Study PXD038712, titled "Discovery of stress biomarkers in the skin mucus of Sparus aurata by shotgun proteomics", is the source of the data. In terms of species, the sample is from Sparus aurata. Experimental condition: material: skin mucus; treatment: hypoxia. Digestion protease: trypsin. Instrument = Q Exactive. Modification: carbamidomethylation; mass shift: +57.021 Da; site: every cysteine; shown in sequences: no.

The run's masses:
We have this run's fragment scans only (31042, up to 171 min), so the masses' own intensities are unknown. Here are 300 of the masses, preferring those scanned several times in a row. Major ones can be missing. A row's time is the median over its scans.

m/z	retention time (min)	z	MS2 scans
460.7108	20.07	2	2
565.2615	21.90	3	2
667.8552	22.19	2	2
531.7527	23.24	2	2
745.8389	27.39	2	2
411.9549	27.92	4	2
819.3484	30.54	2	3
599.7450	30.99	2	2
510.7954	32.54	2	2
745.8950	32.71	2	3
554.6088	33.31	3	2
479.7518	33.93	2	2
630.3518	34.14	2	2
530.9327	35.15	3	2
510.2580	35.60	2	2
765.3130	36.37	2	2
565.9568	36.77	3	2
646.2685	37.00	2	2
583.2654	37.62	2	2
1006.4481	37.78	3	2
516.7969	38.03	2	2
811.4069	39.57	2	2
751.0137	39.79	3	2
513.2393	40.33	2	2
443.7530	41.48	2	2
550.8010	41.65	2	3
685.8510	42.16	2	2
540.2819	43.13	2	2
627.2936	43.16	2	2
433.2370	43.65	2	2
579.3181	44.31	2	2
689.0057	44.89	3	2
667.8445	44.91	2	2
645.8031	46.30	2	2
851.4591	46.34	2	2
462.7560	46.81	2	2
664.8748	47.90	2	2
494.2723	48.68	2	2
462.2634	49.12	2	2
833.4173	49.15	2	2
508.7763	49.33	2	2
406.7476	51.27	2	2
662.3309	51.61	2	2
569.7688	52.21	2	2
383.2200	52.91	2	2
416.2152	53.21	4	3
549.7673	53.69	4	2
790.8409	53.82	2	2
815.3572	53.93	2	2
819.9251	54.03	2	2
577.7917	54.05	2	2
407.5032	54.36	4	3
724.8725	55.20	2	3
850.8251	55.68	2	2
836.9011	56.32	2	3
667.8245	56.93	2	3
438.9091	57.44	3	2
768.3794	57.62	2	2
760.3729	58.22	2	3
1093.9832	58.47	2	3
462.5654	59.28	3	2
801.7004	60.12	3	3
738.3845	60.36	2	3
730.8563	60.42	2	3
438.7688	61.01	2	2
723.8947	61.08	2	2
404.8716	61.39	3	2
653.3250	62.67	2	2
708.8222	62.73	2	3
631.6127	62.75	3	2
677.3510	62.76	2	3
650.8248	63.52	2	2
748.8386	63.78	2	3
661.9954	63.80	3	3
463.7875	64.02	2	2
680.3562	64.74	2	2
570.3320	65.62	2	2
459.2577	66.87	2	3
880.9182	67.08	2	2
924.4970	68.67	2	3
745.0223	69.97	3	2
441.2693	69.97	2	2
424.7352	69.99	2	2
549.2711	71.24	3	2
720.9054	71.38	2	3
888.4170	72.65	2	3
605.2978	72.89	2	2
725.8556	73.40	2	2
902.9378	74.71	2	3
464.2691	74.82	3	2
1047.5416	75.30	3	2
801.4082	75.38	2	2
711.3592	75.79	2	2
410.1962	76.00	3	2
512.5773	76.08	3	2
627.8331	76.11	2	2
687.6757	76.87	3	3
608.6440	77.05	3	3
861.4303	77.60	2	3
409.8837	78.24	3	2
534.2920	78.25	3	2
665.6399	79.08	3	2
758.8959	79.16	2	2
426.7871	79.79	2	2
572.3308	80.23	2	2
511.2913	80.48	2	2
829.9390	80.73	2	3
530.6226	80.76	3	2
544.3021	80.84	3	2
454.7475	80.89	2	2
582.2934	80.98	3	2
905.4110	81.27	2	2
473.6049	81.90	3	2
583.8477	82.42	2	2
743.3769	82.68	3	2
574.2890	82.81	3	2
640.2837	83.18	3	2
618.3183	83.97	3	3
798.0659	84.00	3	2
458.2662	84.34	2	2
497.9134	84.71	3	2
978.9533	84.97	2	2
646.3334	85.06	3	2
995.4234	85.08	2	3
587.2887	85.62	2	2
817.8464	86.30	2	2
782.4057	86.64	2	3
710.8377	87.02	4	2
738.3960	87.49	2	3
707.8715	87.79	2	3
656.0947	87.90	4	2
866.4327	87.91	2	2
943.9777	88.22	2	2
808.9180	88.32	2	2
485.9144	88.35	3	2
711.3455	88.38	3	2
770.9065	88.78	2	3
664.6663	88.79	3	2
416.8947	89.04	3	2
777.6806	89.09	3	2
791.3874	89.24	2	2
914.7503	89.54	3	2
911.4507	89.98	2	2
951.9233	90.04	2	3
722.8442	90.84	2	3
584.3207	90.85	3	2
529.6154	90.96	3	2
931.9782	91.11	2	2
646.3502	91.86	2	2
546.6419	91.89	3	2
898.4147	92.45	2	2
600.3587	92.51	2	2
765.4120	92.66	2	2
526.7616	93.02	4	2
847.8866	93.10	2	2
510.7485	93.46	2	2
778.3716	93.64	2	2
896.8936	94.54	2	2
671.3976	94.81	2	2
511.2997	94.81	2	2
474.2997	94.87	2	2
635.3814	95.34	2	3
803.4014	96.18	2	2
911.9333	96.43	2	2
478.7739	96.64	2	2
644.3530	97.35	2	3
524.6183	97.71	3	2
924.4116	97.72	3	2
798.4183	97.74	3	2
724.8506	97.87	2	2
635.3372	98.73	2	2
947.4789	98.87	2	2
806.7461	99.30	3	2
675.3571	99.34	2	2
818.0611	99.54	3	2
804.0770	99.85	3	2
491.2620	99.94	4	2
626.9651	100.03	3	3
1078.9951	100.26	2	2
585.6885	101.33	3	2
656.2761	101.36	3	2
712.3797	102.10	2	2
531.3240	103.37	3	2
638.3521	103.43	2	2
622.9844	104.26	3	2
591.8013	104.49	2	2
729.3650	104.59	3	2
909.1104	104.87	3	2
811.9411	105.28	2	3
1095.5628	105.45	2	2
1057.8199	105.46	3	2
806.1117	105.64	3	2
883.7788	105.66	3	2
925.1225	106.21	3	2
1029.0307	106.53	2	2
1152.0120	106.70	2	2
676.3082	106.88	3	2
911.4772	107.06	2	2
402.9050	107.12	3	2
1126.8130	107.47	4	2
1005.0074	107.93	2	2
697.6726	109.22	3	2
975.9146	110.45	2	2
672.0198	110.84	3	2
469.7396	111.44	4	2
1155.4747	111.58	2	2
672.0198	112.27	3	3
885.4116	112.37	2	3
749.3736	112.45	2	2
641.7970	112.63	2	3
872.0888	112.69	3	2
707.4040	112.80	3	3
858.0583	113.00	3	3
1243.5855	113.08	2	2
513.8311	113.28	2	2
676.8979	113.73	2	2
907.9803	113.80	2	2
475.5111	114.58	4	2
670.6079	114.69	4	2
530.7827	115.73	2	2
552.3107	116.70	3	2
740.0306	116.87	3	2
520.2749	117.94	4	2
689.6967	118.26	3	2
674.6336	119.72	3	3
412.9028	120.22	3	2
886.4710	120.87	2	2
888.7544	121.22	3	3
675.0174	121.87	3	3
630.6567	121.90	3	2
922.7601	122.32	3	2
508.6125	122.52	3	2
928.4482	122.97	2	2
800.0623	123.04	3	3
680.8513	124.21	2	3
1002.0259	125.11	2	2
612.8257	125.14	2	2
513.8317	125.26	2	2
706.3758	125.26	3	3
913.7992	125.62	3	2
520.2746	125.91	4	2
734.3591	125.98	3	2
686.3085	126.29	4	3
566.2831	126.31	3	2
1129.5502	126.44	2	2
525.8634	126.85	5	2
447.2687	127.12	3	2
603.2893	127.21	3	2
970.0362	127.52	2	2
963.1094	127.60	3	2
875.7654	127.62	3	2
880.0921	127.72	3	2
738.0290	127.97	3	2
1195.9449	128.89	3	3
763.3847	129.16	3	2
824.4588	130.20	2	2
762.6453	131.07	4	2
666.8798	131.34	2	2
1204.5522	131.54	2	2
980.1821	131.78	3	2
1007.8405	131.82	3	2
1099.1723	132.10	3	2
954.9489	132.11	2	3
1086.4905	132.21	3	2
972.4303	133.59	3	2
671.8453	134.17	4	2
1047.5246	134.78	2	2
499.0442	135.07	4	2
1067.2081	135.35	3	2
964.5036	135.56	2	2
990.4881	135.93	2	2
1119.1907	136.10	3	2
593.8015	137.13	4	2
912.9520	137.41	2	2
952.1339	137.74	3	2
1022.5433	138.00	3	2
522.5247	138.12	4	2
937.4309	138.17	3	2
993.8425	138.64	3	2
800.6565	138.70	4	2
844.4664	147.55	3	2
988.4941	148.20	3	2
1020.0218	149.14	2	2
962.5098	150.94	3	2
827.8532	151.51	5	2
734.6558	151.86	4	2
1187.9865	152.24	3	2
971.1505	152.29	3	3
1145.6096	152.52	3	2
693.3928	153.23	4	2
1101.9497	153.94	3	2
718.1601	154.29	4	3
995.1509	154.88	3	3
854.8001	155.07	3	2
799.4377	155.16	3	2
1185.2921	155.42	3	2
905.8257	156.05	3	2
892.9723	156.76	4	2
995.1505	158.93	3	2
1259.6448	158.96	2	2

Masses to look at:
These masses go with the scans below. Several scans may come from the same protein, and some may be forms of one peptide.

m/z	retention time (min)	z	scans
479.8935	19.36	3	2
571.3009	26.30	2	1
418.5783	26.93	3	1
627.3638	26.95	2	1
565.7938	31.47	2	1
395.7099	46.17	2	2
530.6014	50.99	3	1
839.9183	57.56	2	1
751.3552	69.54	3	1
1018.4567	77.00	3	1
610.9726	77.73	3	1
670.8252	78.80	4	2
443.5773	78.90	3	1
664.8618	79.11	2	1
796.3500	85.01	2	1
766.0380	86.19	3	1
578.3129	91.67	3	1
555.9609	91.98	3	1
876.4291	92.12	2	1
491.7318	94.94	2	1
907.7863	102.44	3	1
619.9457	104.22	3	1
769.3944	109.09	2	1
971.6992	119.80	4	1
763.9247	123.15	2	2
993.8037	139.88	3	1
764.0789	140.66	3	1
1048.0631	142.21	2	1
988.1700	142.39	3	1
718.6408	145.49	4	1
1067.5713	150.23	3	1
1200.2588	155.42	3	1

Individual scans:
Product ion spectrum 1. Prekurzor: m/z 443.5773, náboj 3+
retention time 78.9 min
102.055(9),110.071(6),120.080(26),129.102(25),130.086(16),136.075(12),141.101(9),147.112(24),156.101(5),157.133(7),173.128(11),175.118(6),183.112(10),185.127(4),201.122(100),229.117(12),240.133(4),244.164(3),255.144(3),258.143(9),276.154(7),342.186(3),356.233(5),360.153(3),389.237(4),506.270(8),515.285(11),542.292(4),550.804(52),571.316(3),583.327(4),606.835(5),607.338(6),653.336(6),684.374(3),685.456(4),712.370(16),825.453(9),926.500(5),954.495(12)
Proposed peptide: DLANRLQELEK
Est. probability: 99%
Not ruled out: -
Source protein: a variant or close relative of Envoplakin-like (LOC115575925, A0A671U1Y1)
Fragment ions: {"E immonium": 102.055, "y1-H2O": 129.102, "y1-NH3": 130.086, "y1": 147.112, "int. LA-CO": 157.133, "int. LA": 185.127, "a2": 201.122, "b2": 229.117, "y2-H2O": 258.143, "y2": 276.154, "int. ANR": 342.186, "y3": 389.237, "y8²⁺": 515.285, "y9-NH3²⁺": 542.292, "y9²⁺": 550.804}

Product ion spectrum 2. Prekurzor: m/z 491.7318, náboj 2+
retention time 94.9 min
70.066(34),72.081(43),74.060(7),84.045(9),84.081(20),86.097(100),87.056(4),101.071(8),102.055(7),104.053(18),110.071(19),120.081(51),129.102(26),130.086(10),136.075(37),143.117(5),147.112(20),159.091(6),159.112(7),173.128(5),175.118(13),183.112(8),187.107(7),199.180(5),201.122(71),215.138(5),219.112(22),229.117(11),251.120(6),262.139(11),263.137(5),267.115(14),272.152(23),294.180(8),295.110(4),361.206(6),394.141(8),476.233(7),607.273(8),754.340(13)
Proposed peptide: DLFMDVDK
Est. probability: 99%
Not ruled out: -
Source protein: Envoplakin-like (LOC115575925, A0A671U1Y1)
Fragment ions: {"V immonium": 72.081, "K-NH3 immonium": 84.081, "L/I immonium": 86.097, "M immonium": 104.053, "F immonium": 120.081, "y1-H2O": 129.102, "y1-NH3": 130.086, "y1": 147.112, "a2": 201.122, "b2": 229.117, "y2": 262.139, "y3": 361.206, "int. FMD": 394.141, "y4": 476.233, "y5": 607.273, "y6": 754.340}

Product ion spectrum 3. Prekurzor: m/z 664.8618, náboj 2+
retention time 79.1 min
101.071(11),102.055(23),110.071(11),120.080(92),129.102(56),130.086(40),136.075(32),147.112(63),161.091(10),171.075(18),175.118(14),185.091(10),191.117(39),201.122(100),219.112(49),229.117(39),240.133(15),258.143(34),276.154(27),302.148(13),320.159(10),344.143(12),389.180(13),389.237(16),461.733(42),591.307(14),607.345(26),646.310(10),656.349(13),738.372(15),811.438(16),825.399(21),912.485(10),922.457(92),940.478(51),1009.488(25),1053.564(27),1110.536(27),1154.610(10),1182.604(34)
Same neutral mass as scan 1, in a different charge state and at about the same time. Recurring here: that scan's b2, y1, y2 and y3.
Proposed peptide: DLANRLQELEK
Est. probability: 99%
Not ruled out: -
Source protein: a variant or close relative of Envoplakin-like (LOC115575925, A0A671U1Y1)
Fragment ions: {"Q immonium": 101.071, "E immonium": 102.055, "y1-H2O": 129.102, "y1-NH3": 130.086, "y1": 147.112, "a2": 201.122, "b2": 229.117, "y2-H2O": 258.143, "y2": 276.154, "y3": 389.237, "y10²⁺": 607.345, "parent-NH3²⁺": 656.349, "b7": 811.438, "a8": 912.485, "b8": 940.478, "b9": 1053.564, "a10": 1154.610, "b10": 1182.604}

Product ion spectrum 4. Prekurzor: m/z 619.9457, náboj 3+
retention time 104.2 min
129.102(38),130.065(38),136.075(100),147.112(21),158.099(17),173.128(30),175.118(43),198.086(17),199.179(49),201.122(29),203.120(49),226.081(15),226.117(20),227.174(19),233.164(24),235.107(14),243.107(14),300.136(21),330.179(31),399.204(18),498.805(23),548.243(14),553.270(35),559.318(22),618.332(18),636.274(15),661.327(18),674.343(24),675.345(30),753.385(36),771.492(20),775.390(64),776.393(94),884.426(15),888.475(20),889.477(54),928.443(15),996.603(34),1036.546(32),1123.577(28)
Proposed peptide: NHLASLYEYMQSCNK
Est. probability: 60%
Not ruled out: -
Source protein: Envoplakin-like (LOC115575925, A0A671U1Y1), if the peptide is right
Fragment ions: {"y1-H2O": 129.102, "Y immonium": 136.075, "y1": 147.112, "b6-H2O": 618.332, "y5": 636.274, "b8": 928.443}

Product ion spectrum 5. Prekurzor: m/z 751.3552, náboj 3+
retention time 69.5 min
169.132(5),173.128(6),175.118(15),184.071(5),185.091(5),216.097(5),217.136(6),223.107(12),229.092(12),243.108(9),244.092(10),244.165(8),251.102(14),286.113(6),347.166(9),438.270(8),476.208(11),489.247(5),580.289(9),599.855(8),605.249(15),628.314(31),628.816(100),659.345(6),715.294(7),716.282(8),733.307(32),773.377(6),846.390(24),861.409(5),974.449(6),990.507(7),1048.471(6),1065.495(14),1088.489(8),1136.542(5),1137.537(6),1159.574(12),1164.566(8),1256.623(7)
Proposed peptide: NNGLLAHESEVNQLQEEGDR
Est. probability: 99%
Not ruled out: -
Source protein: Envoplakin-like (LOC115575925, A0A671U1Y1)
Fragment ions: {"y1": 175.118, "b2": 229.092, "b3": 286.113, "y3": 347.166, "y4": 476.208, "y5": 605.249, "y6-H2O": 715.294, "y6-NH3": 716.282, "y6": 733.307, "y7": 846.390, "y8": 974.449, "b10-NH3": 1048.471, "b10": 1065.495, "y9": 1088.489, "b11": 1164.566}

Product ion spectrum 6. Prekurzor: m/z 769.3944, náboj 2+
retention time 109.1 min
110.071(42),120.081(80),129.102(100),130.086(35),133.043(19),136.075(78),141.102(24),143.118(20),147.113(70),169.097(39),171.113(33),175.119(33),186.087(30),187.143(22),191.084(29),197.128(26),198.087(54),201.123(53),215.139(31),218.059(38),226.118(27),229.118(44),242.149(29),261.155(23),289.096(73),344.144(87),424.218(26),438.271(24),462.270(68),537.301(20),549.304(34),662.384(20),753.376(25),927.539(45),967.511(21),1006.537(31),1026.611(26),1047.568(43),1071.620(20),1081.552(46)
Proposed peptide: IDDINTLTDLYNK
Est. probability: 99%
Not ruled out: -
Source protein: a variant or close relative of Envoplakin-like (LOC115575925, A0A671U1Y1)
Fragment ions: {"y1-H2O": 129.102, "y1-NH3": 130.086, "Y immonium": 136.075, "y1": 147.113, "a2": 201.123, "b2": 229.118, "y2": 261.155, "b3": 344.144, "y3": 424.218, "y4": 537.301, "y6": 753.376, "y8": 967.511, "y9": 1081.552}

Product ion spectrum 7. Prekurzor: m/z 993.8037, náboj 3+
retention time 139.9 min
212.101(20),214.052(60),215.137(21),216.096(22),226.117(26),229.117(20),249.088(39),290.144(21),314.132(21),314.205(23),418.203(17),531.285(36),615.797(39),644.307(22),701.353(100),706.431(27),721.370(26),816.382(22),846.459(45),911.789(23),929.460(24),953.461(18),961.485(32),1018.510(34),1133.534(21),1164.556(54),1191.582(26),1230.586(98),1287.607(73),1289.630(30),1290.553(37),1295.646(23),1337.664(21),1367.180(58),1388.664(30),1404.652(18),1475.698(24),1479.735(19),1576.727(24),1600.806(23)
Proposed peptide: LSKLECDWEEITSTGPDGDTTILQDR
Est. probability: 99%
Not ruled out: -
Source protein: Envoplakin-like (LOC115575925, A0A671U1Y1)
Fragment ions: {"int. IT": 215.137, "y2": 290.144, "y3": 418.203, "y4": 531.285, "y11²⁺": 615.797, "y12²⁺": 644.307, "y7": 846.459, "y8": 961.485, "y9": 1018.510, "y10": 1133.534, "y11": 1230.586, "y12": 1287.607, "b10": 1290.553, "y13": 1388.664, "y14": 1475.698, "y15": 1576.727}

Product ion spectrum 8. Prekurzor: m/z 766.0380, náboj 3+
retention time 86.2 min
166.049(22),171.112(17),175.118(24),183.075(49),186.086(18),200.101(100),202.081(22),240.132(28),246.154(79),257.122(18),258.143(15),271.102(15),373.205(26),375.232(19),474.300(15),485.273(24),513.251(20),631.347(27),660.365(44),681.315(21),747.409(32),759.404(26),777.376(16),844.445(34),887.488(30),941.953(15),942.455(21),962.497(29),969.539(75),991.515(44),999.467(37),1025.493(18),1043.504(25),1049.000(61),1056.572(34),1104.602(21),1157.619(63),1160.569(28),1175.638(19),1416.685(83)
Proposed peptide: AQVDSLEHPSESEGGLSVLDAR
Est. probability: 90%
Not ruled out: -
Source protein: Tyrosine-protein phosphatase non-receptor type 23 (PTPN23, A0A671VJB7)
Fragment ions: {"y1": 175.118, "b2-NH3": 183.075, "b2": 200.101, "int. GLS-H2O": 240.132, "y2": 246.154, "int. GLS": 258.143, "y6": 660.365, "y15²⁺": 777.376, "y9": 887.488, "y18²⁺": 941.953, "y18²⁺+i": 942.455, "y19²⁺": 999.467, "y20²⁺": 1049.000, "y14": 1416.685}
Further peaks fit a co-eluting peptide: AVGQALFSTGLQNPK (2+), giving b2 171.112, y8 844.445, y9 991.515, y10 1104.602, y11 1175.638

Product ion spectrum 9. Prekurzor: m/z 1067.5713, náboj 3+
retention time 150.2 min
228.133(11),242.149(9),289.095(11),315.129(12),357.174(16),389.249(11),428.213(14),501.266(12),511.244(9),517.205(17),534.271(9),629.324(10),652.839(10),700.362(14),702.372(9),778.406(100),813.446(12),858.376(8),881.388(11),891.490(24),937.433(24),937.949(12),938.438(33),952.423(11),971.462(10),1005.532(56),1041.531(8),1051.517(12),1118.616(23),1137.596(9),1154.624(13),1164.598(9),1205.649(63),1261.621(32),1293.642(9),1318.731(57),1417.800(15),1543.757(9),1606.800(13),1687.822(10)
Proposed peptide: TLSQAQALNNLCQLDLVISLNIPYETLR
Est. probability: 99%
Not ruled out: -
Source protein: GTP:AMP phosphotransferase AK3, mitochondrial (AK4, A0A671VDT3)
Fragment ions: {"int. LN": 228.133, "int. QL": 242.149, "int. CQ": 289.095, "int. QLD": 357.174, "y3": 389.249, "b5": 501.266, "int. CQLD": 517.205, "b6": 629.324, "b7": 700.362, "y6": 778.406, "b8": 813.446, "y7": 891.490, "y8": 1005.532, "b10": 1041.531, "y9": 1118.616, "y10": 1205.649, "y11": 1318.731, "y12": 1417.800}

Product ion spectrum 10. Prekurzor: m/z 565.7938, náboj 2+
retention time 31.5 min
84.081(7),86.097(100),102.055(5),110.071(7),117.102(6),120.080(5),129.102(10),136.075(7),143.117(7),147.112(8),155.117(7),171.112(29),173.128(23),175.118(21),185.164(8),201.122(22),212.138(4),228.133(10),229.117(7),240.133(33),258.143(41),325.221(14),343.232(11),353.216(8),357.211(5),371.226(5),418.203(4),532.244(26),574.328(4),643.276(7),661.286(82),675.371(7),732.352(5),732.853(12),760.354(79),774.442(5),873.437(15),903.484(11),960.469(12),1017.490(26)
Proposed peptide: LGSLVENNER
Est. probability: 99%
Not ruled out: -
Source protein: Eukaryotic translation initiation factor 3 subunit C (EIF3C, A0A671YKL5)
Fragment ions: {"L/I immonium": 86.097, "E immonium": 102.055, "a2": 143.117, "b2": 171.112, "int. SL-CO": 173.128, "y1": 175.118, "int. SL": 201.122, "int. VE": 229.117, "b3-H2O": 240.133, "b3": 258.143, "a4": 343.232, "b4-H2O": 353.216, "int. GSLV": 357.211, "b4": 371.226, "y3": 418.203, "y4": 532.244, "y5-H2O": 643.276, "y5": 661.286, "y6": 760.354, "y7": 873.437, "y8": 960.469, "y9": 1017.490}

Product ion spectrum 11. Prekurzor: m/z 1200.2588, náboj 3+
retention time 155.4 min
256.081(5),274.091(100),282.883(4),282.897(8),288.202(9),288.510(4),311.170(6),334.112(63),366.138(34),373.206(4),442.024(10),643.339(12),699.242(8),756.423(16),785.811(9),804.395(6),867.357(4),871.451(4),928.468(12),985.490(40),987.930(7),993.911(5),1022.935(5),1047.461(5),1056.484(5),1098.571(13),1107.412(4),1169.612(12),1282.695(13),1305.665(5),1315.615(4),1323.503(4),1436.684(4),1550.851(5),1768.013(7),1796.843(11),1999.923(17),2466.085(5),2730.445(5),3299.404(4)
Proposed peptide: ASDVDSACSSLDDPELAQLSAAILALGGDLPEELR
Est. probability: 90%
Not ruled out: -
Source protein: Tyrosine-protein phosphatase non-receptor type 23 (PTPN23, A0A671VJB7)
Fragment ions: {"y2": 288.202, "y5": 643.339, "y6": 756.423, "y7": 871.451, "y8": 928.468, "y9": 985.490, "y10": 1098.571, "y11": 1169.612, "y12": 1282.695, "b13": 1323.503}

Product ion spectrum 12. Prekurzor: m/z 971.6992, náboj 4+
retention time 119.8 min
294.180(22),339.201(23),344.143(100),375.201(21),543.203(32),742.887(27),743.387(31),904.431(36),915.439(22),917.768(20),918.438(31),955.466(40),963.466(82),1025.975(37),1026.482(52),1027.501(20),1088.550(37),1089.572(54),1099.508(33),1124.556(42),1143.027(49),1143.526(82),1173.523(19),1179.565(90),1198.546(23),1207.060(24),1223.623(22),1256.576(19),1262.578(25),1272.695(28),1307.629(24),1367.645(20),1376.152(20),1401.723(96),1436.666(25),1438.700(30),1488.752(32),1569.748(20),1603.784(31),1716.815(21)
Proposed peptide: DLDLTEQACSPLQQSFNEYCPDIQRQEDEVKK
Est. probability: 90%
Not ruled out: -
Source protein: Envoplakin-like (LOC115575925, A0A671U1Y1)
Fragment ions: {"int. PLQ": 339.201, "b3": 344.143, "y12²⁺": 742.887, "y12²⁺+i": 743.387, "y14²⁺": 904.431, "y22³⁺": 917.768, "y16²⁺": 1025.975, "y16²⁺+i": 1026.482, "y17²⁺": 1099.508, "y18²⁺": 1143.027, "y18²⁺+i": 1143.526, "y19-NH3²⁺": 1198.546, "y19²⁺": 1207.060, "y20-NH3²⁺": 1262.578, "y10": 1272.695, "y22-NH3²⁺": 1367.645, "y22²⁺": 1376.152}
Further peaks fit a co-eluting peptide: QVFMSQVTTETEFLQR (2+), giving b3 375.201, y9 1124.556, y10 1223.623, y13 1569.748, y14 1716.815

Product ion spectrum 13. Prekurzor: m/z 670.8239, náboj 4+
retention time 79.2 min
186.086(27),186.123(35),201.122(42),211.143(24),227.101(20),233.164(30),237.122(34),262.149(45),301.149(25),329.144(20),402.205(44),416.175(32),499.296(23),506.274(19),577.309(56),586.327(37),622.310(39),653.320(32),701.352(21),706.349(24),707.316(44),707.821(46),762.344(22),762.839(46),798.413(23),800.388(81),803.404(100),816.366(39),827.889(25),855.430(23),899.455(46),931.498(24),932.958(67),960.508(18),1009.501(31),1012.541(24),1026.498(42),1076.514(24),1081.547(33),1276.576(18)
Proposed peptide: GKDDITGEPLIQHDDDKPEALMSR
Est. probability: 90%
Not ruled out: -
Source protein: GTP:AMP phosphotransferase AK3, mitochondrial (AK4, A0A671VDT3)
Fragment ions: {"b2": 186.123, "int. PL": 211.143, "int. EP": 227.101, "y2": 262.149, "b3": 301.149, "y7²⁺": 402.205, "b4": 416.175, "y4": 506.274, "y5": 577.309, "y16³⁺": 622.310, "y6": 706.349, "y12²⁺": 707.316, "y12²⁺+i": 707.821, "y13-H2O²⁺": 762.344, "y13-NH3²⁺": 762.839, "y7": 803.404, "b8": 816.366, "y14²⁺": 827.889, "y8": 931.498, "y16²⁺": 932.958, "b10": 1026.498, "y19²⁺": 1076.514, "y11": 1276.576}

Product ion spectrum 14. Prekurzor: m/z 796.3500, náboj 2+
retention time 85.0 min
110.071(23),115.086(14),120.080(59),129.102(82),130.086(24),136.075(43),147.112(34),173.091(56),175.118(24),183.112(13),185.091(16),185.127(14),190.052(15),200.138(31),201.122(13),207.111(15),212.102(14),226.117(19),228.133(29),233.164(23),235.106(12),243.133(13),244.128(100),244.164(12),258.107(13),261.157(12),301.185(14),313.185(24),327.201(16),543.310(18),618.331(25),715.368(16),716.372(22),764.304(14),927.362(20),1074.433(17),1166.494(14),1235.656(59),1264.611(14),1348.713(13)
Proposed peptide: FLQEFYSEDDNGK
Est. probability: 90%
Not ruled out: -
Source protein: DNA replication licensing factor MCM7 (MCM7, A0A671XX92)
Fragment ions: {"F immonium": 120.080, "y1-H2O": 129.102, "y1-NH3": 130.086, "Y immonium": 136.075, "y1": 147.112, "a2": 233.164, "b2": 261.157, "y7": 764.304, "y8": 927.362, "y9": 1074.433}

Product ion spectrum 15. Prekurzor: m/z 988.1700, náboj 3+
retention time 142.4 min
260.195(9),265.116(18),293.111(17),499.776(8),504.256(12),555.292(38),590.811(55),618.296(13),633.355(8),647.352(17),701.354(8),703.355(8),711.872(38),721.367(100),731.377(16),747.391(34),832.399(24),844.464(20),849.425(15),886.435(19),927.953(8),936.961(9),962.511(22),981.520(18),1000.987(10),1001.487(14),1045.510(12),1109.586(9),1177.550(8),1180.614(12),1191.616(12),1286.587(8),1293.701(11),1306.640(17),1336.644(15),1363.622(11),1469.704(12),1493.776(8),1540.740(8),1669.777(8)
Proposed peptide: (pyro)-QIAAHNILHQAIEAYDTQLQPSTTTSK
Est. probability: 99%
Not ruled out: -
Source protein: Envoplakin-like (LOC115575925, A0A671U1Y1)
Fragment ions: {"b5": 504.256, "b10²⁺": 555.292, "b11²⁺": 590.811, "b6": 618.296, "b12²⁺": 647.352, "y7-H2O": 703.355, "b13²⁺": 711.872, "y7": 721.367, "b7": 731.377, "b14²⁺": 747.391, "y8-NH3": 832.399, "b8": 844.464, "y8": 849.425, "b16²⁺": 886.435, "b17-H2O²⁺": 927.953, "b17²⁺": 936.961, "y9": 962.511, "b9": 981.520, "b18²⁺": 1000.987, "b18²⁺+i": 1001.487, "b10": 1109.586, "b11": 1180.614, "y11": 1191.616, "b12": 1293.701, "y12": 1306.640, "y13": 1469.704, "b14": 1493.776, "y14": 1540.740, "y15": 1669.777}

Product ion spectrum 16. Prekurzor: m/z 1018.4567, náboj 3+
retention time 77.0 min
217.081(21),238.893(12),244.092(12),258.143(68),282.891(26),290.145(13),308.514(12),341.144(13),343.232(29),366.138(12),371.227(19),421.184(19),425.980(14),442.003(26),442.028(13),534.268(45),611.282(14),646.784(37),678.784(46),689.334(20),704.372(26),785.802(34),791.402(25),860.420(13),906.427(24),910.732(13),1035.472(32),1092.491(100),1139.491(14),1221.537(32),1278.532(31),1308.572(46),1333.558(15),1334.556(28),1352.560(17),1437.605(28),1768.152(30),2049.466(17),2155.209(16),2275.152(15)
Proposed peptide: SLGLQGESKSEQDQEESEGEDSAVIMDR
Est. probability: 90%
Not ruled out: -
Source protein: Eukaryotic translation initiation factor 3 subunit C (EIF3C, A0A671YKL5)
Fragment ions: {"int. ES": 217.081, "int. QD": 244.092, "b3": 258.143, "y2": 290.145, "a4": 343.232, "b4": 371.227, "y3": 421.184, "y4": 534.268, "y6": 704.372, "y7": 791.402, "y8": 906.427, "y9": 1035.472, "y10": 1092.491, "y11": 1221.537, "y12": 1308.572, "y24-NH3²⁺": 1333.558, "y13": 1437.605}

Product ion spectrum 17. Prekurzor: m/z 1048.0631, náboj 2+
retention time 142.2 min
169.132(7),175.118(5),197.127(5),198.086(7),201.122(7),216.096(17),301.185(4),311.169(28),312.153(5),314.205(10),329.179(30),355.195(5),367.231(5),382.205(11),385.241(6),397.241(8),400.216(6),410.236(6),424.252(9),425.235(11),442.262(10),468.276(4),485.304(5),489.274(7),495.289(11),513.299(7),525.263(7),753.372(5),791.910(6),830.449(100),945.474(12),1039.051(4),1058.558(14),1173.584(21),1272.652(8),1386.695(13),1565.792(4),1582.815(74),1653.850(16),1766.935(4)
Proposed peptide: no reliable match

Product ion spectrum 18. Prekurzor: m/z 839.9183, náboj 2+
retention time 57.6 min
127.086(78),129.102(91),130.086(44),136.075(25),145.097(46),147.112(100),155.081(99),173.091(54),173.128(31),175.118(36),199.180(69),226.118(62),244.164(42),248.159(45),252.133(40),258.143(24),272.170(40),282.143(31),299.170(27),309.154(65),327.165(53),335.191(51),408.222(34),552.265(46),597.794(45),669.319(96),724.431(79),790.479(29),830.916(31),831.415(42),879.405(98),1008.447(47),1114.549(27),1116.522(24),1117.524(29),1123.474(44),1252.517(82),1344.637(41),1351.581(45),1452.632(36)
Proposed peptide: LIDGLREGMETESTK
Est. probability: 90%
Not ruled out: -
Source protein: Envoplakin-like (LOC115575925, A0A671U1Y1)
Fragment ions: {"y1-H2O": 129.102, "y1-NH3": 130.086, "y1": 147.112, "a2": 199.180, "y2": 248.159, "y3": 335.191, "y12²⁺": 669.319, "parent-H2O²⁺": 830.916, "parent-H2O²⁺+i": 831.415, "b10": 1114.549, "b12": 1344.637}
Further peaks fit a co-eluting peptide: GPATVEDEPTEFEEK (2+), giving b2 155.081, b3 226.118, b4 327.165, y4 552.265, y7 879.405, y8 1008.447, y9 1123.474, y10 1252.517, y11 1351.581, y12 1452.632

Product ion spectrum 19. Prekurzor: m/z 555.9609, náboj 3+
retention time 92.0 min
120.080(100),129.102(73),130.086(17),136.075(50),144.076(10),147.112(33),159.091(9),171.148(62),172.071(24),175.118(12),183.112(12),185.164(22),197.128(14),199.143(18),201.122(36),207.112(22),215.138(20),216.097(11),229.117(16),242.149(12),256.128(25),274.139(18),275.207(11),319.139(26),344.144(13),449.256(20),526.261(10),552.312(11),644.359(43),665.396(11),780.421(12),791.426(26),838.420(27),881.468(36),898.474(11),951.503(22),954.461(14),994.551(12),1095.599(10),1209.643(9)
Against scan 6, this peptide measures about 128.09 Da heavier. The peaks in common include scan 6's b2, b3 and y1. Moved by the same mass: that scan's y3 to 552.312 (y4 here), y4 to 665.396 (y5 here), y6 to 881.468 (y7 here), y8 to 1095.599 (y9 here), y9 to 1209.643 (y10 here).
Proposed peptide: IDDINTLTDLYNKK
Est. probability: 99%
Not ruled out: -
Source protein: a variant or close relative of Envoplakin-like (LOC115575925, A0A671U1Y1)
Fragment ions: {"y1-H2O": 129.102, "y1-NH3": 130.086, "Y immonium": 136.075, "y1": 147.112, "a2": 201.122, "b2": 229.117, "y2": 275.207, "b3": 344.144, "y4": 552.312, "y5": 665.396, "y6": 780.421, "y7": 881.468, "y8": 994.551, "y9": 1095.599, "y10": 1209.643}

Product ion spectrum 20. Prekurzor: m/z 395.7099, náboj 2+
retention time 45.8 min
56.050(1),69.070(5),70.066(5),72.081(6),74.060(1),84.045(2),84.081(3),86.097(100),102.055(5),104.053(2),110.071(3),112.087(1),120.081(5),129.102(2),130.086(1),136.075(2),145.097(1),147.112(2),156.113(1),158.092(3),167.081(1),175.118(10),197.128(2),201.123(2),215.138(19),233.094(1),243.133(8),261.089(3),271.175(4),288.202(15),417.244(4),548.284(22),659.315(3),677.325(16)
Proposed peptide: ELMGGVGK
Est. probability: 75%
Not ruled out: LEMGGVGK (confidence 10%)
Two adjacent residues could be the other way round.
Source protein: Reactive oxygen species modulator 1 (ROMO1, A0A671UJG4), if the peptide is right
Fragment ions, taking the likeliest candidate: {"V immonium": 72.081, "E-H2O immonium": 84.045, "K-NH3 immonium": 84.081, "L/I immonium": 86.097, "a1": 102.055, "M immonium": 104.053, "y1-H2O": 129.102, "y1-NH3": 130.086, "y1": 147.112, "a2": 215.138, "b2": 243.133, "y5": 417.244, "y6": 548.284}

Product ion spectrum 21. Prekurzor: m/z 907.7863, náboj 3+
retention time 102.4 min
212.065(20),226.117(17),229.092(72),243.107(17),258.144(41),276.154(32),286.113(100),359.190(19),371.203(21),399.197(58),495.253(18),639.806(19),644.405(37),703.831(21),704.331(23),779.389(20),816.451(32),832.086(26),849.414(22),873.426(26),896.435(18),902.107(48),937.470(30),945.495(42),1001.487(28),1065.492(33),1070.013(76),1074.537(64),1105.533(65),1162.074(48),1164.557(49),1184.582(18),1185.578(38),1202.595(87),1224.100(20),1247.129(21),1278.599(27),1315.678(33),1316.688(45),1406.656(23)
Compared with scan 5, the neutral mass is about 469.29 Da heavier. Shared peaks include that scan's b2, b3, b10 and b11. Shifted by that mass: scan 5's y1 to 644.405 (y5 here), y3 to 816.451 (y7 here), y4 to 945.495 (y8 here), y5 to 1074.537 (y9 here), y6 to 1202.595 (y10 here).
Proposed peptide: NNGLLAHESEVNQLQEEGDRLVEK
Est. probability: 99%
Not ruled out: -
Source protein: Envoplakin-like (LOC115575925, A0A671U1Y1)
Fragment ions: {"b2-NH3": 212.065, "b2": 229.092, "int. NQ": 243.107, "y2-H2O": 258.144, "y2": 276.154, "b3": 286.113, "a4": 371.203, "b4": 399.197, "b5-NH3": 495.253, "b12²⁺": 639.806, "y5": 644.405, "b13²⁺": 703.831, "b13²⁺+i": 704.331, "y13²⁺": 779.389, "y7": 816.451, "b8": 849.414, "parent-NH3³⁺": 902.107, "y8": 945.495, "y17²⁺": 1001.487, "b10": 1065.492, "y18²⁺": 1070.013, "y9": 1074.537, "y19²⁺": 1105.533, "y20²⁺": 1162.074, "b11": 1164.557, "y10-H2O": 1184.582, "y10-NH3": 1185.578, "y10": 1202.595, "y22²⁺": 1247.129, "b12": 1278.599, "y11": 1315.678, "y11+i": 1316.688, "b13": 1406.656}

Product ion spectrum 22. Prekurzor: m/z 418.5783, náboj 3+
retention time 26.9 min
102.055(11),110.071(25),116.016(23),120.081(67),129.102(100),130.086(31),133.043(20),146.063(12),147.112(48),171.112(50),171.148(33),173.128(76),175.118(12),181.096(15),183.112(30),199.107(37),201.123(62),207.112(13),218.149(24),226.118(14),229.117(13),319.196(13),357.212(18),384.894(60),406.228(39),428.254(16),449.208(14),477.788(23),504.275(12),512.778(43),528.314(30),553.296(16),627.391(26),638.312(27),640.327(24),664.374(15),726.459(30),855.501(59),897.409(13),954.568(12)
Proposed peptide: TPTVEVVRPQK
Est. probability: 99%
Not ruled out: -
Source protein: Envoplakin-like (LOC115575925, A0A671U1Y1)
Fragment ions: {"E immonium": 102.055, "y1-H2O": 129.102, "y1-NH3": 130.086, "y1": 147.112, "a2": 171.112, "b2-H2O": 181.096, "b2": 199.107, "y10³⁺": 384.894, "y7²⁺": 428.254, "y8²⁺": 477.788, "y9²⁺": 528.314, "y5": 627.391, "y6": 726.459, "y7": 855.501, "y8": 954.568}
Further peaks fit a co-eluting peptide: LKDPCSFSTAK (3+), giving y2 218.149, y3 319.196, b3 357.212, y4 406.228, y5 553.296, y6 640.327, y8 897.409

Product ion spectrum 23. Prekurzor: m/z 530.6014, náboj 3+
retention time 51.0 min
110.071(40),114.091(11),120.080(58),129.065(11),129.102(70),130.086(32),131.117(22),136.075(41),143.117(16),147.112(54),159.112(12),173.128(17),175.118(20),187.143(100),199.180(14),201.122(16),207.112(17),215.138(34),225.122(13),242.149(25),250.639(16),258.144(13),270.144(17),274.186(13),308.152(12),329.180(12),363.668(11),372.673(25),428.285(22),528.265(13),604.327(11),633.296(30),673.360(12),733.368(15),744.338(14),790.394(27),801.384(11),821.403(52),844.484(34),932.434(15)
Proposed peptide: SRFHSEIETLNEK
Est. probability: 99%
Not ruled out: -
Source protein: Envoplakin-like (LOC115575925, A0A671U1Y1)
Fragment ions: {"H immonium": 110.071, "F immonium": 120.080, "y1-H2O": 129.102, "y1-NH3": 130.086, "y1": 147.112, "y2-H2O": 258.144, "b5²⁺": 308.152, "int. TLN": 329.180, "b6-H2O²⁺": 363.668, "b6²⁺": 372.673, "b4": 528.265, "y5": 604.327, "y6": 733.368, "b6": 744.338}

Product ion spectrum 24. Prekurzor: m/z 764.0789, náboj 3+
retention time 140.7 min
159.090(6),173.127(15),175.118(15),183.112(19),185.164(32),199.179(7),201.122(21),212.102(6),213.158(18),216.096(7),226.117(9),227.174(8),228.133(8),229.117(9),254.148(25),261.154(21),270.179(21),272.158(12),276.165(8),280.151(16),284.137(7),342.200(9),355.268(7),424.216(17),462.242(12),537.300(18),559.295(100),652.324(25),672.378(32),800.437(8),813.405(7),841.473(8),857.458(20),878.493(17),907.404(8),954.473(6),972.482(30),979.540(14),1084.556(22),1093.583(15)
Proposed peptide: LSAINNKIDDINTLIDLYNK
Est. probability: 99%
Not ruled out: -
Source protein: Envoplakin-like (LOC115575925, A0A671U1Y1)
Fragment ions: {"a2": 173.127, "b2-H2O": 183.112, "b2": 201.122, "b3-H2O": 254.148, "y2": 261.154, "b3": 272.158, "int. LID": 342.200, "y3": 424.216, "y4": 537.300, "y5": 652.324, "y7": 878.493, "y8": 979.540, "b10": 1084.556, "y9": 1093.583}

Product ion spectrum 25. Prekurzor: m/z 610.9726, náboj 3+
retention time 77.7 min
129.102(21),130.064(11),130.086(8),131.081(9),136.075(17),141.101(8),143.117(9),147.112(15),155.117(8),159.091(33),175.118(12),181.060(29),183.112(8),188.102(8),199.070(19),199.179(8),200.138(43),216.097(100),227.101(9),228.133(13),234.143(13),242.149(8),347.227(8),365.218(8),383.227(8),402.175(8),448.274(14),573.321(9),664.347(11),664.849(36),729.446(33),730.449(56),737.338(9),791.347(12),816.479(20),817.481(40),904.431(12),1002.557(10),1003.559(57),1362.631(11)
Proposed peptide: NILQSEELLDEDKER
Est. probability: 90%
Not ruled out: -
Source protein: Envoplakin-like (LOC115575925, A0A671U1Y1)
Fragment ions: {"y1": 175.118, "a2": 200.138, "b2": 228.133, "y12-NH3²⁺": 737.338, "y6": 791.347, "y7": 904.431, "y11": 1362.631}

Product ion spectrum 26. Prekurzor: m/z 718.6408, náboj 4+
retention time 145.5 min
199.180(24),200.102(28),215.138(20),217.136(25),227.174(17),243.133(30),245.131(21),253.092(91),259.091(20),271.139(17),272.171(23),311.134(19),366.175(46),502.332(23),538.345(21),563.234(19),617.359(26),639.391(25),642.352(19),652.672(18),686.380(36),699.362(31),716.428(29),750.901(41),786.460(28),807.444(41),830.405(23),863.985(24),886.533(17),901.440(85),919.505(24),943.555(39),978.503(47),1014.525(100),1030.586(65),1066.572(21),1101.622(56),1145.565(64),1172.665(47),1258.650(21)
Proposed peptide: KLIDNDMALMLLEAQAASGGIVDLNKK
Est. probability: 99%
Not ruled out: -
Source protein: Envoplakin-like (LOC115575925, A0A671U1Y1)
Fragment ions: {"int. LI-CO": 199.180, "int. AQ": 200.102, "int. LE-CO": 215.138, "int. LM-CO": 217.136, "int. LI": 227.174, "int. LE": 243.133, "int. LM": 245.131, "int. AQA": 271.139, "y4": 502.332, "y5": 617.359, "y13-NH3²⁺": 642.352, "b6": 699.362, "y6": 716.428, "y16²⁺": 807.444, "b7": 830.405, "y17²⁺": 863.985, "y8": 886.533, "b8": 901.440, "y9": 943.555, "b9": 1014.525, "y10": 1030.586, "y11": 1101.622, "b10": 1145.565, "y12": 1172.665, "b11": 1258.650}

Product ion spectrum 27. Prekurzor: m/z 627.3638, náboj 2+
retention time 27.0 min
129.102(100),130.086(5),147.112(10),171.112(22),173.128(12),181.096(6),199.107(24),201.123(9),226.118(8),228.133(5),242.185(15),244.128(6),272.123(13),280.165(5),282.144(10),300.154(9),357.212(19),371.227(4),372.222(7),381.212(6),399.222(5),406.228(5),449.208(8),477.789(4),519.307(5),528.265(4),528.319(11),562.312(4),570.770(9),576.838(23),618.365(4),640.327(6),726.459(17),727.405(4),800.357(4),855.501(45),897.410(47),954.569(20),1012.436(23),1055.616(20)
Same neutral mass as scan 22, at another charge and at about the same time. Recurring here: that scan's b2, y1, y6, y7, y8 and y8²⁺.
Proposed peptide: TPTVEVVRPQK
Est. probability: 99%
Not ruled out: -
Source protein: Envoplakin-like (LOC115575925, A0A671U1Y1)
Fragment ions: {"y1-H2O": 129.102, "y1-NH3": 130.086, "y1": 147.112, "a2": 171.112, "int. TV-CO": 173.128, "b2-H2O": 181.096, "b2": 199.107, "int. TV": 201.123, "int. PQ": 226.118, "b3-H2O": 282.144, "b3": 300.154, "a4": 371.227, "y3": 372.222, "b4-H2O": 381.212, "b4": 399.222, "y8²⁺": 477.789, "y9-H2O²⁺": 519.307, "b5": 528.265, "y4": 528.319, "y10²⁺": 576.838, "y6": 726.459, "y7": 855.501, "y8": 954.569, "y9": 1055.616}
Further peaks fit a co-eluting peptide: LKDPCSFSTAK (2+), giving b2 242.185, b3 357.212, y4 406.228, y6 640.327, y7 800.357, y8 897.410, y9 1012.436

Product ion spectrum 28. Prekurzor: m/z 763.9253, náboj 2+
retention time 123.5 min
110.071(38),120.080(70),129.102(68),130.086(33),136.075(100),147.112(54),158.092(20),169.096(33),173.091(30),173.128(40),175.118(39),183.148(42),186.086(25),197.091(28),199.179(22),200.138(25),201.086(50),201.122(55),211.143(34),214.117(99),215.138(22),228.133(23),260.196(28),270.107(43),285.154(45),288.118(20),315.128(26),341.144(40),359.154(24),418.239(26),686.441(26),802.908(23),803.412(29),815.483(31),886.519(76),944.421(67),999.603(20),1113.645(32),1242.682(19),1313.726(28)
Proposed peptide: VNAENLAEAELLLK
Est. probability: 99%
Not ruled out: -
Source protein: Envoplakin-like (LOC115575925, A0A671U1Y1)
Fragment ions: {"y1-H2O": 129.102, "y1-NH3": 130.086, "y1": 147.112, "b2-NH3": 197.091, "b2": 214.117, "y2": 260.196, "b3": 285.154, "int. NAE": 315.128, "y6": 686.441, "y7": 815.483, "y8": 886.519, "y9": 999.603, "y10": 1113.645, "y11": 1242.682, "y12": 1313.726}

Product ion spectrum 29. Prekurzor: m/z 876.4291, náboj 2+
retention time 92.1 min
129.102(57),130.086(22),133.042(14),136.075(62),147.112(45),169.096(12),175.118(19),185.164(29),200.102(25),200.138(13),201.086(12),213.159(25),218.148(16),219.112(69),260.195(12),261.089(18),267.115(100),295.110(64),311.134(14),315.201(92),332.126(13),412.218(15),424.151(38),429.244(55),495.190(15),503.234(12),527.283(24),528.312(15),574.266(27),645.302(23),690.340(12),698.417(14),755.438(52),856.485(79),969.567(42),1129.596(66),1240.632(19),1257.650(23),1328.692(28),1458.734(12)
Proposed peptide: YMEAQCLTGGLVNPAK
Est. probability: 99%
Not ruled out: -
Source protein: Envoplakin-like (LOC115575925, A0A671U1Y1)
Fragment ions: {"y1-H2O": 129.102, "y1-NH3": 130.086, "C(cam) immonium": 133.042, "Y immonium": 136.075, "y1": 147.112, "int. PA": 169.096, "int. LV-CO": 185.164, "int. AQ": 200.102, "y2-H2O": 200.138, "int. EA": 201.086, "int. LV": 213.159, "y2": 218.148, "int. ME": 261.089, "a2": 267.115, "b2": 295.110, "y3": 315.201, "int. MEA": 332.126, "y4-NH3": 412.218, "b3": 424.151, "y4": 429.244, "b4": 495.190, "y5": 528.312, "y7": 698.417, "y8": 755.438, "y9": 856.485, "y10": 969.567, "y11": 1129.596, "y12-NH3": 1240.632, "y12": 1257.650, "y13": 1328.692}

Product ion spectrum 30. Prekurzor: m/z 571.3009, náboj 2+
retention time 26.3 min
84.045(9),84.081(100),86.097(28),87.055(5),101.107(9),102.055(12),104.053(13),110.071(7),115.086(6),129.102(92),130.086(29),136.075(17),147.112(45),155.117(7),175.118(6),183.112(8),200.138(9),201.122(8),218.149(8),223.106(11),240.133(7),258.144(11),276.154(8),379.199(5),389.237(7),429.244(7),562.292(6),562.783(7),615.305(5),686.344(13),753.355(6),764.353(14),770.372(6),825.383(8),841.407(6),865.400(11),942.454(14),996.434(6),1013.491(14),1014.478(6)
Proposed peptide: KATASMYLEK
Est. probability: 99%
Not ruled out: -
Source protein: Envoplakin-like (LOC115575925, A0A671U1Y1)
Fragment ions: {"E-H2O immonium": 84.045, "K-NH3 immonium": 84.081, "L/I immonium": 86.097, "a1": 101.107, "E immonium": 102.055, "M immonium": 104.053, "y1-H2O": 129.102, "y1-NH3": 130.086, "Y immonium": 136.075, "y1": 147.112, "b2-NH3": 183.112, "b2": 200.138, "y2-H2O": 258.144, "y2": 276.154, "y3": 389.237, "parent-H2O²⁺": 562.292, "parent-NH3²⁺": 562.783, "b7": 753.355, "y6": 770.372, "y7": 841.407, "y8": 942.454, "y9": 1013.491}

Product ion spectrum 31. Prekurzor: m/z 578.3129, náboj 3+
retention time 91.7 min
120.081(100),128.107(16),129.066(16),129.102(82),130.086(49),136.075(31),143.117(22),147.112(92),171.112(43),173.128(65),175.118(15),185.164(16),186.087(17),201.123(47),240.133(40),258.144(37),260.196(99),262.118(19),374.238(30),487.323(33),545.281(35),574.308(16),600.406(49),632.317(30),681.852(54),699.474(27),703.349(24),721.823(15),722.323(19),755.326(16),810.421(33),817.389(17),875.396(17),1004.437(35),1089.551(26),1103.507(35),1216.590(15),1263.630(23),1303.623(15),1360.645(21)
Relative to scan 10, this peptide measures about 602.34 Da heavier. Shared peaks include that scan's b2 and b3. Moved by the same mass: scan 10's y5 to 1263.630 (y10 here).
Proposed peptide: LGSLVENNERVFDLK
Est. probability: 99%
Not ruled out: -
Source protein: Eukaryotic translation initiation factor 3 subunit C (EIF3C, A0A671YKL5)
Fragment ions: {"F immonium": 120.081, "y1-H2O": 129.102, "y1-NH3": 130.086, "a2": 143.117, "y1": 147.112, "b2": 171.112, "int. SL-CO": 173.128, "int. SL": 201.123, "b3-H2O": 240.133, "b3": 258.144, "y2": 260.196, "y10²⁺": 632.317, "y11²⁺": 681.852, "y14²⁺": 810.421, "y10": 1263.630}
Further peaks fit a co-eluting peptide: GRVNFENNTVILGGLK (3+), giving y4 374.238, y5 487.323, b5 574.308, y6 600.406, y7 699.474, b6 703.349, b7 817.389

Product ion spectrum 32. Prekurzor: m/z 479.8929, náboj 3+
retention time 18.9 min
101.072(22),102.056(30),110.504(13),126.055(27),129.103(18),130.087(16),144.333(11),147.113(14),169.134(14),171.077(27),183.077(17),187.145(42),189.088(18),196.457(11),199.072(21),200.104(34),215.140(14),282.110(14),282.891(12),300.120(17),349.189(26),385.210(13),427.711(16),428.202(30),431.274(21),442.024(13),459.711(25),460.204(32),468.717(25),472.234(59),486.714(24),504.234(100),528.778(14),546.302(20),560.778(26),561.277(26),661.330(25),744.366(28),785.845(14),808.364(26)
Proposed peptide: ESTLAQM(ox)DDRQK
Est. probability: 99%
Not ruled out: -
Source protein: Envoplakin-like (LOC115575925, A0A671U1Y1)
Fragment ions: {"Q immonium": 101.072, "a1": 102.056, "y1-H2O": 129.103, "y1-NH3": 130.087, "y1": 147.113, "int. TL-CO": 187.145, "a2": 189.088, "b2-H2O": 199.072, "int. AQ": 200.104, "int. TL": 215.140, "b3-H2O": 300.120, "y3": 431.274, "y7-H2O²⁺": 459.711, "y7-NH3²⁺": 460.204, "y7²⁺": 468.717, "y8-CH4SO²⁺": 472.234, "y8²⁺": 504.234, "y9-CH4SO²⁺": 528.778, "y4": 546.302, "y9²⁺": 560.778, "y9²⁺+i": 561.277, "y5": 661.330, "y6-CH4SO": 744.366, "y6": 808.364}

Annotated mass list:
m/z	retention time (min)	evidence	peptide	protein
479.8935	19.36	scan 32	ESTLAQM(ox)DDRQK	Envoplakin-like (A0A671U1Y1)
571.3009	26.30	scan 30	KATASMYLEK	Envoplakin-like (A0A671U1Y1)
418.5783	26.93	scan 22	TPTVEVVRPQK	Envoplakin-like (A0A671U1Y1)
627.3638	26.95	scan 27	TPTVEVVRPQK	Envoplakin-like (A0A671U1Y1)
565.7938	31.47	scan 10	LGSLVENNER	EIF3C
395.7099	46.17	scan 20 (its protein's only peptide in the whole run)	ELMGGVGK (uncertain)	ROMO1, if the peptide is right (rests on one peptide)
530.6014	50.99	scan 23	SRFHSEIETLNEK	Envoplakin-like (A0A671U1Y1)
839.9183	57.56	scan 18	LIDGLREGMETESTK	Envoplakin-like (A0A671U1Y1)
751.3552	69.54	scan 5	NNGLLAHESEVNQLQEEGDR	Envoplakin-like (A0A671U1Y1)
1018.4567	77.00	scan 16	SLGLQGESKSEQDQEESEGEDSAVIMDR	EIF3C
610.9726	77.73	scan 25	NILQSEELLDEDKER	Envoplakin-like (A0A671U1Y1)
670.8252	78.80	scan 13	GKDDITGEPLIQHDDDKPEALMSR	AK4
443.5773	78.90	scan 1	DLANRLQELEK	a variant or close relative of Envoplakin-like (A0A671U1Y1)
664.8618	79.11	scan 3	DLANRLQELEK	a variant or close relative of Envoplakin-like (A0A671U1Y1)
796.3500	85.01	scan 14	FLQEFYSEDDNGK	MCM7
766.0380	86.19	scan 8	AQVDSLEHPSESEGGLSVLDAR	PTPN23
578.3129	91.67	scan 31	LGSLVENNERVFDLK	EIF3C
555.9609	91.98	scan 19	IDDINTLTDLYNKK	a variant or close relative of Envoplakin-like (A0A671U1Y1)
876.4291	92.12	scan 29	YMEAQCLTGGLVNPAK	Envoplakin-like (A0A671U1Y1)
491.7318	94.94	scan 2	DLFMDVDK	Envoplakin-like (A0A671U1Y1)
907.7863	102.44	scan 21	NNGLLAHESEVNQLQEEGDRLVEK	Envoplakin-like (A0A671U1Y1)
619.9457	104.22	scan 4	NHLASLYEYMQSCNK (uncertain)	Envoplakin-like (A0A671U1Y1), if the peptide is right
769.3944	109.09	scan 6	IDDINTLTDLYNK	a variant or close relative of Envoplakin-like (A0A671U1Y1)
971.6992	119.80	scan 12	DLDLTEQACSPLQQSFNEYCPDIQRQEDEVKK	Envoplakin-like (A0A671U1Y1)
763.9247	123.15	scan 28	VNAENLAEAELLLK	Envoplakin-like (A0A671U1Y1)
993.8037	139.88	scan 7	LSKLECDWEEITSTGPDGDTTILQDR	Envoplakin-like (A0A671U1Y1)
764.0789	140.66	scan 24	LSAINNKIDDINTLIDLYNK	Envoplakin-like (A0A671U1Y1)
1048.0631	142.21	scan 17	unknown	-
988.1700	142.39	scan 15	(pyro)-QIAAHNILHQAIEAYDTQLQPSTTTSK	Envoplakin-like (A0A671U1Y1)
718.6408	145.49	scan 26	KLIDNDMALMLLEAQAASGGIVDLNKK	Envoplakin-like (A0A671U1Y1)
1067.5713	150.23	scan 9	TLSQAQALNNLCQLDLVISLNIPYETLR	AK4
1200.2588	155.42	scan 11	ASDVDSACSSLDDPELAQLSAAILALGGDLPEELR	PTPN23

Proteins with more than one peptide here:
- Scans 1, 2, 3, 5, 6, 7, 12, 15, 18, 19, 21, 22, 23, 24, 25, 26, 27, 28, 29, 30 and 32: 19 peptides of Envoplakin-like (LOC115575925, A0A671U1Y1) or of its close relatives. Scan 4 may belong here too.
- Scans 8 and 11: 2 peptides of Tyrosine-protein phosphatase non-receptor type 23 (PTPN23, A0A671VJB7). These scans cover residues 733-767 and 1438-1459 of its 1940 residues.
- Scans 9 and 13: 2 peptides of GTP:AMP phosphotransferase AK3, mitochondrial (AK4, A0A671VDT3). These scans cover residues 92-119 and 146-169 of its 226 residues.
- Scans 10, 16 and 31: 3 peptides of Eukaryotic translation initiation factor 3 subunit C (EIF3C, A0A671YKL5). These scans cover residues 521-548 and 861-875 of its 941 residues.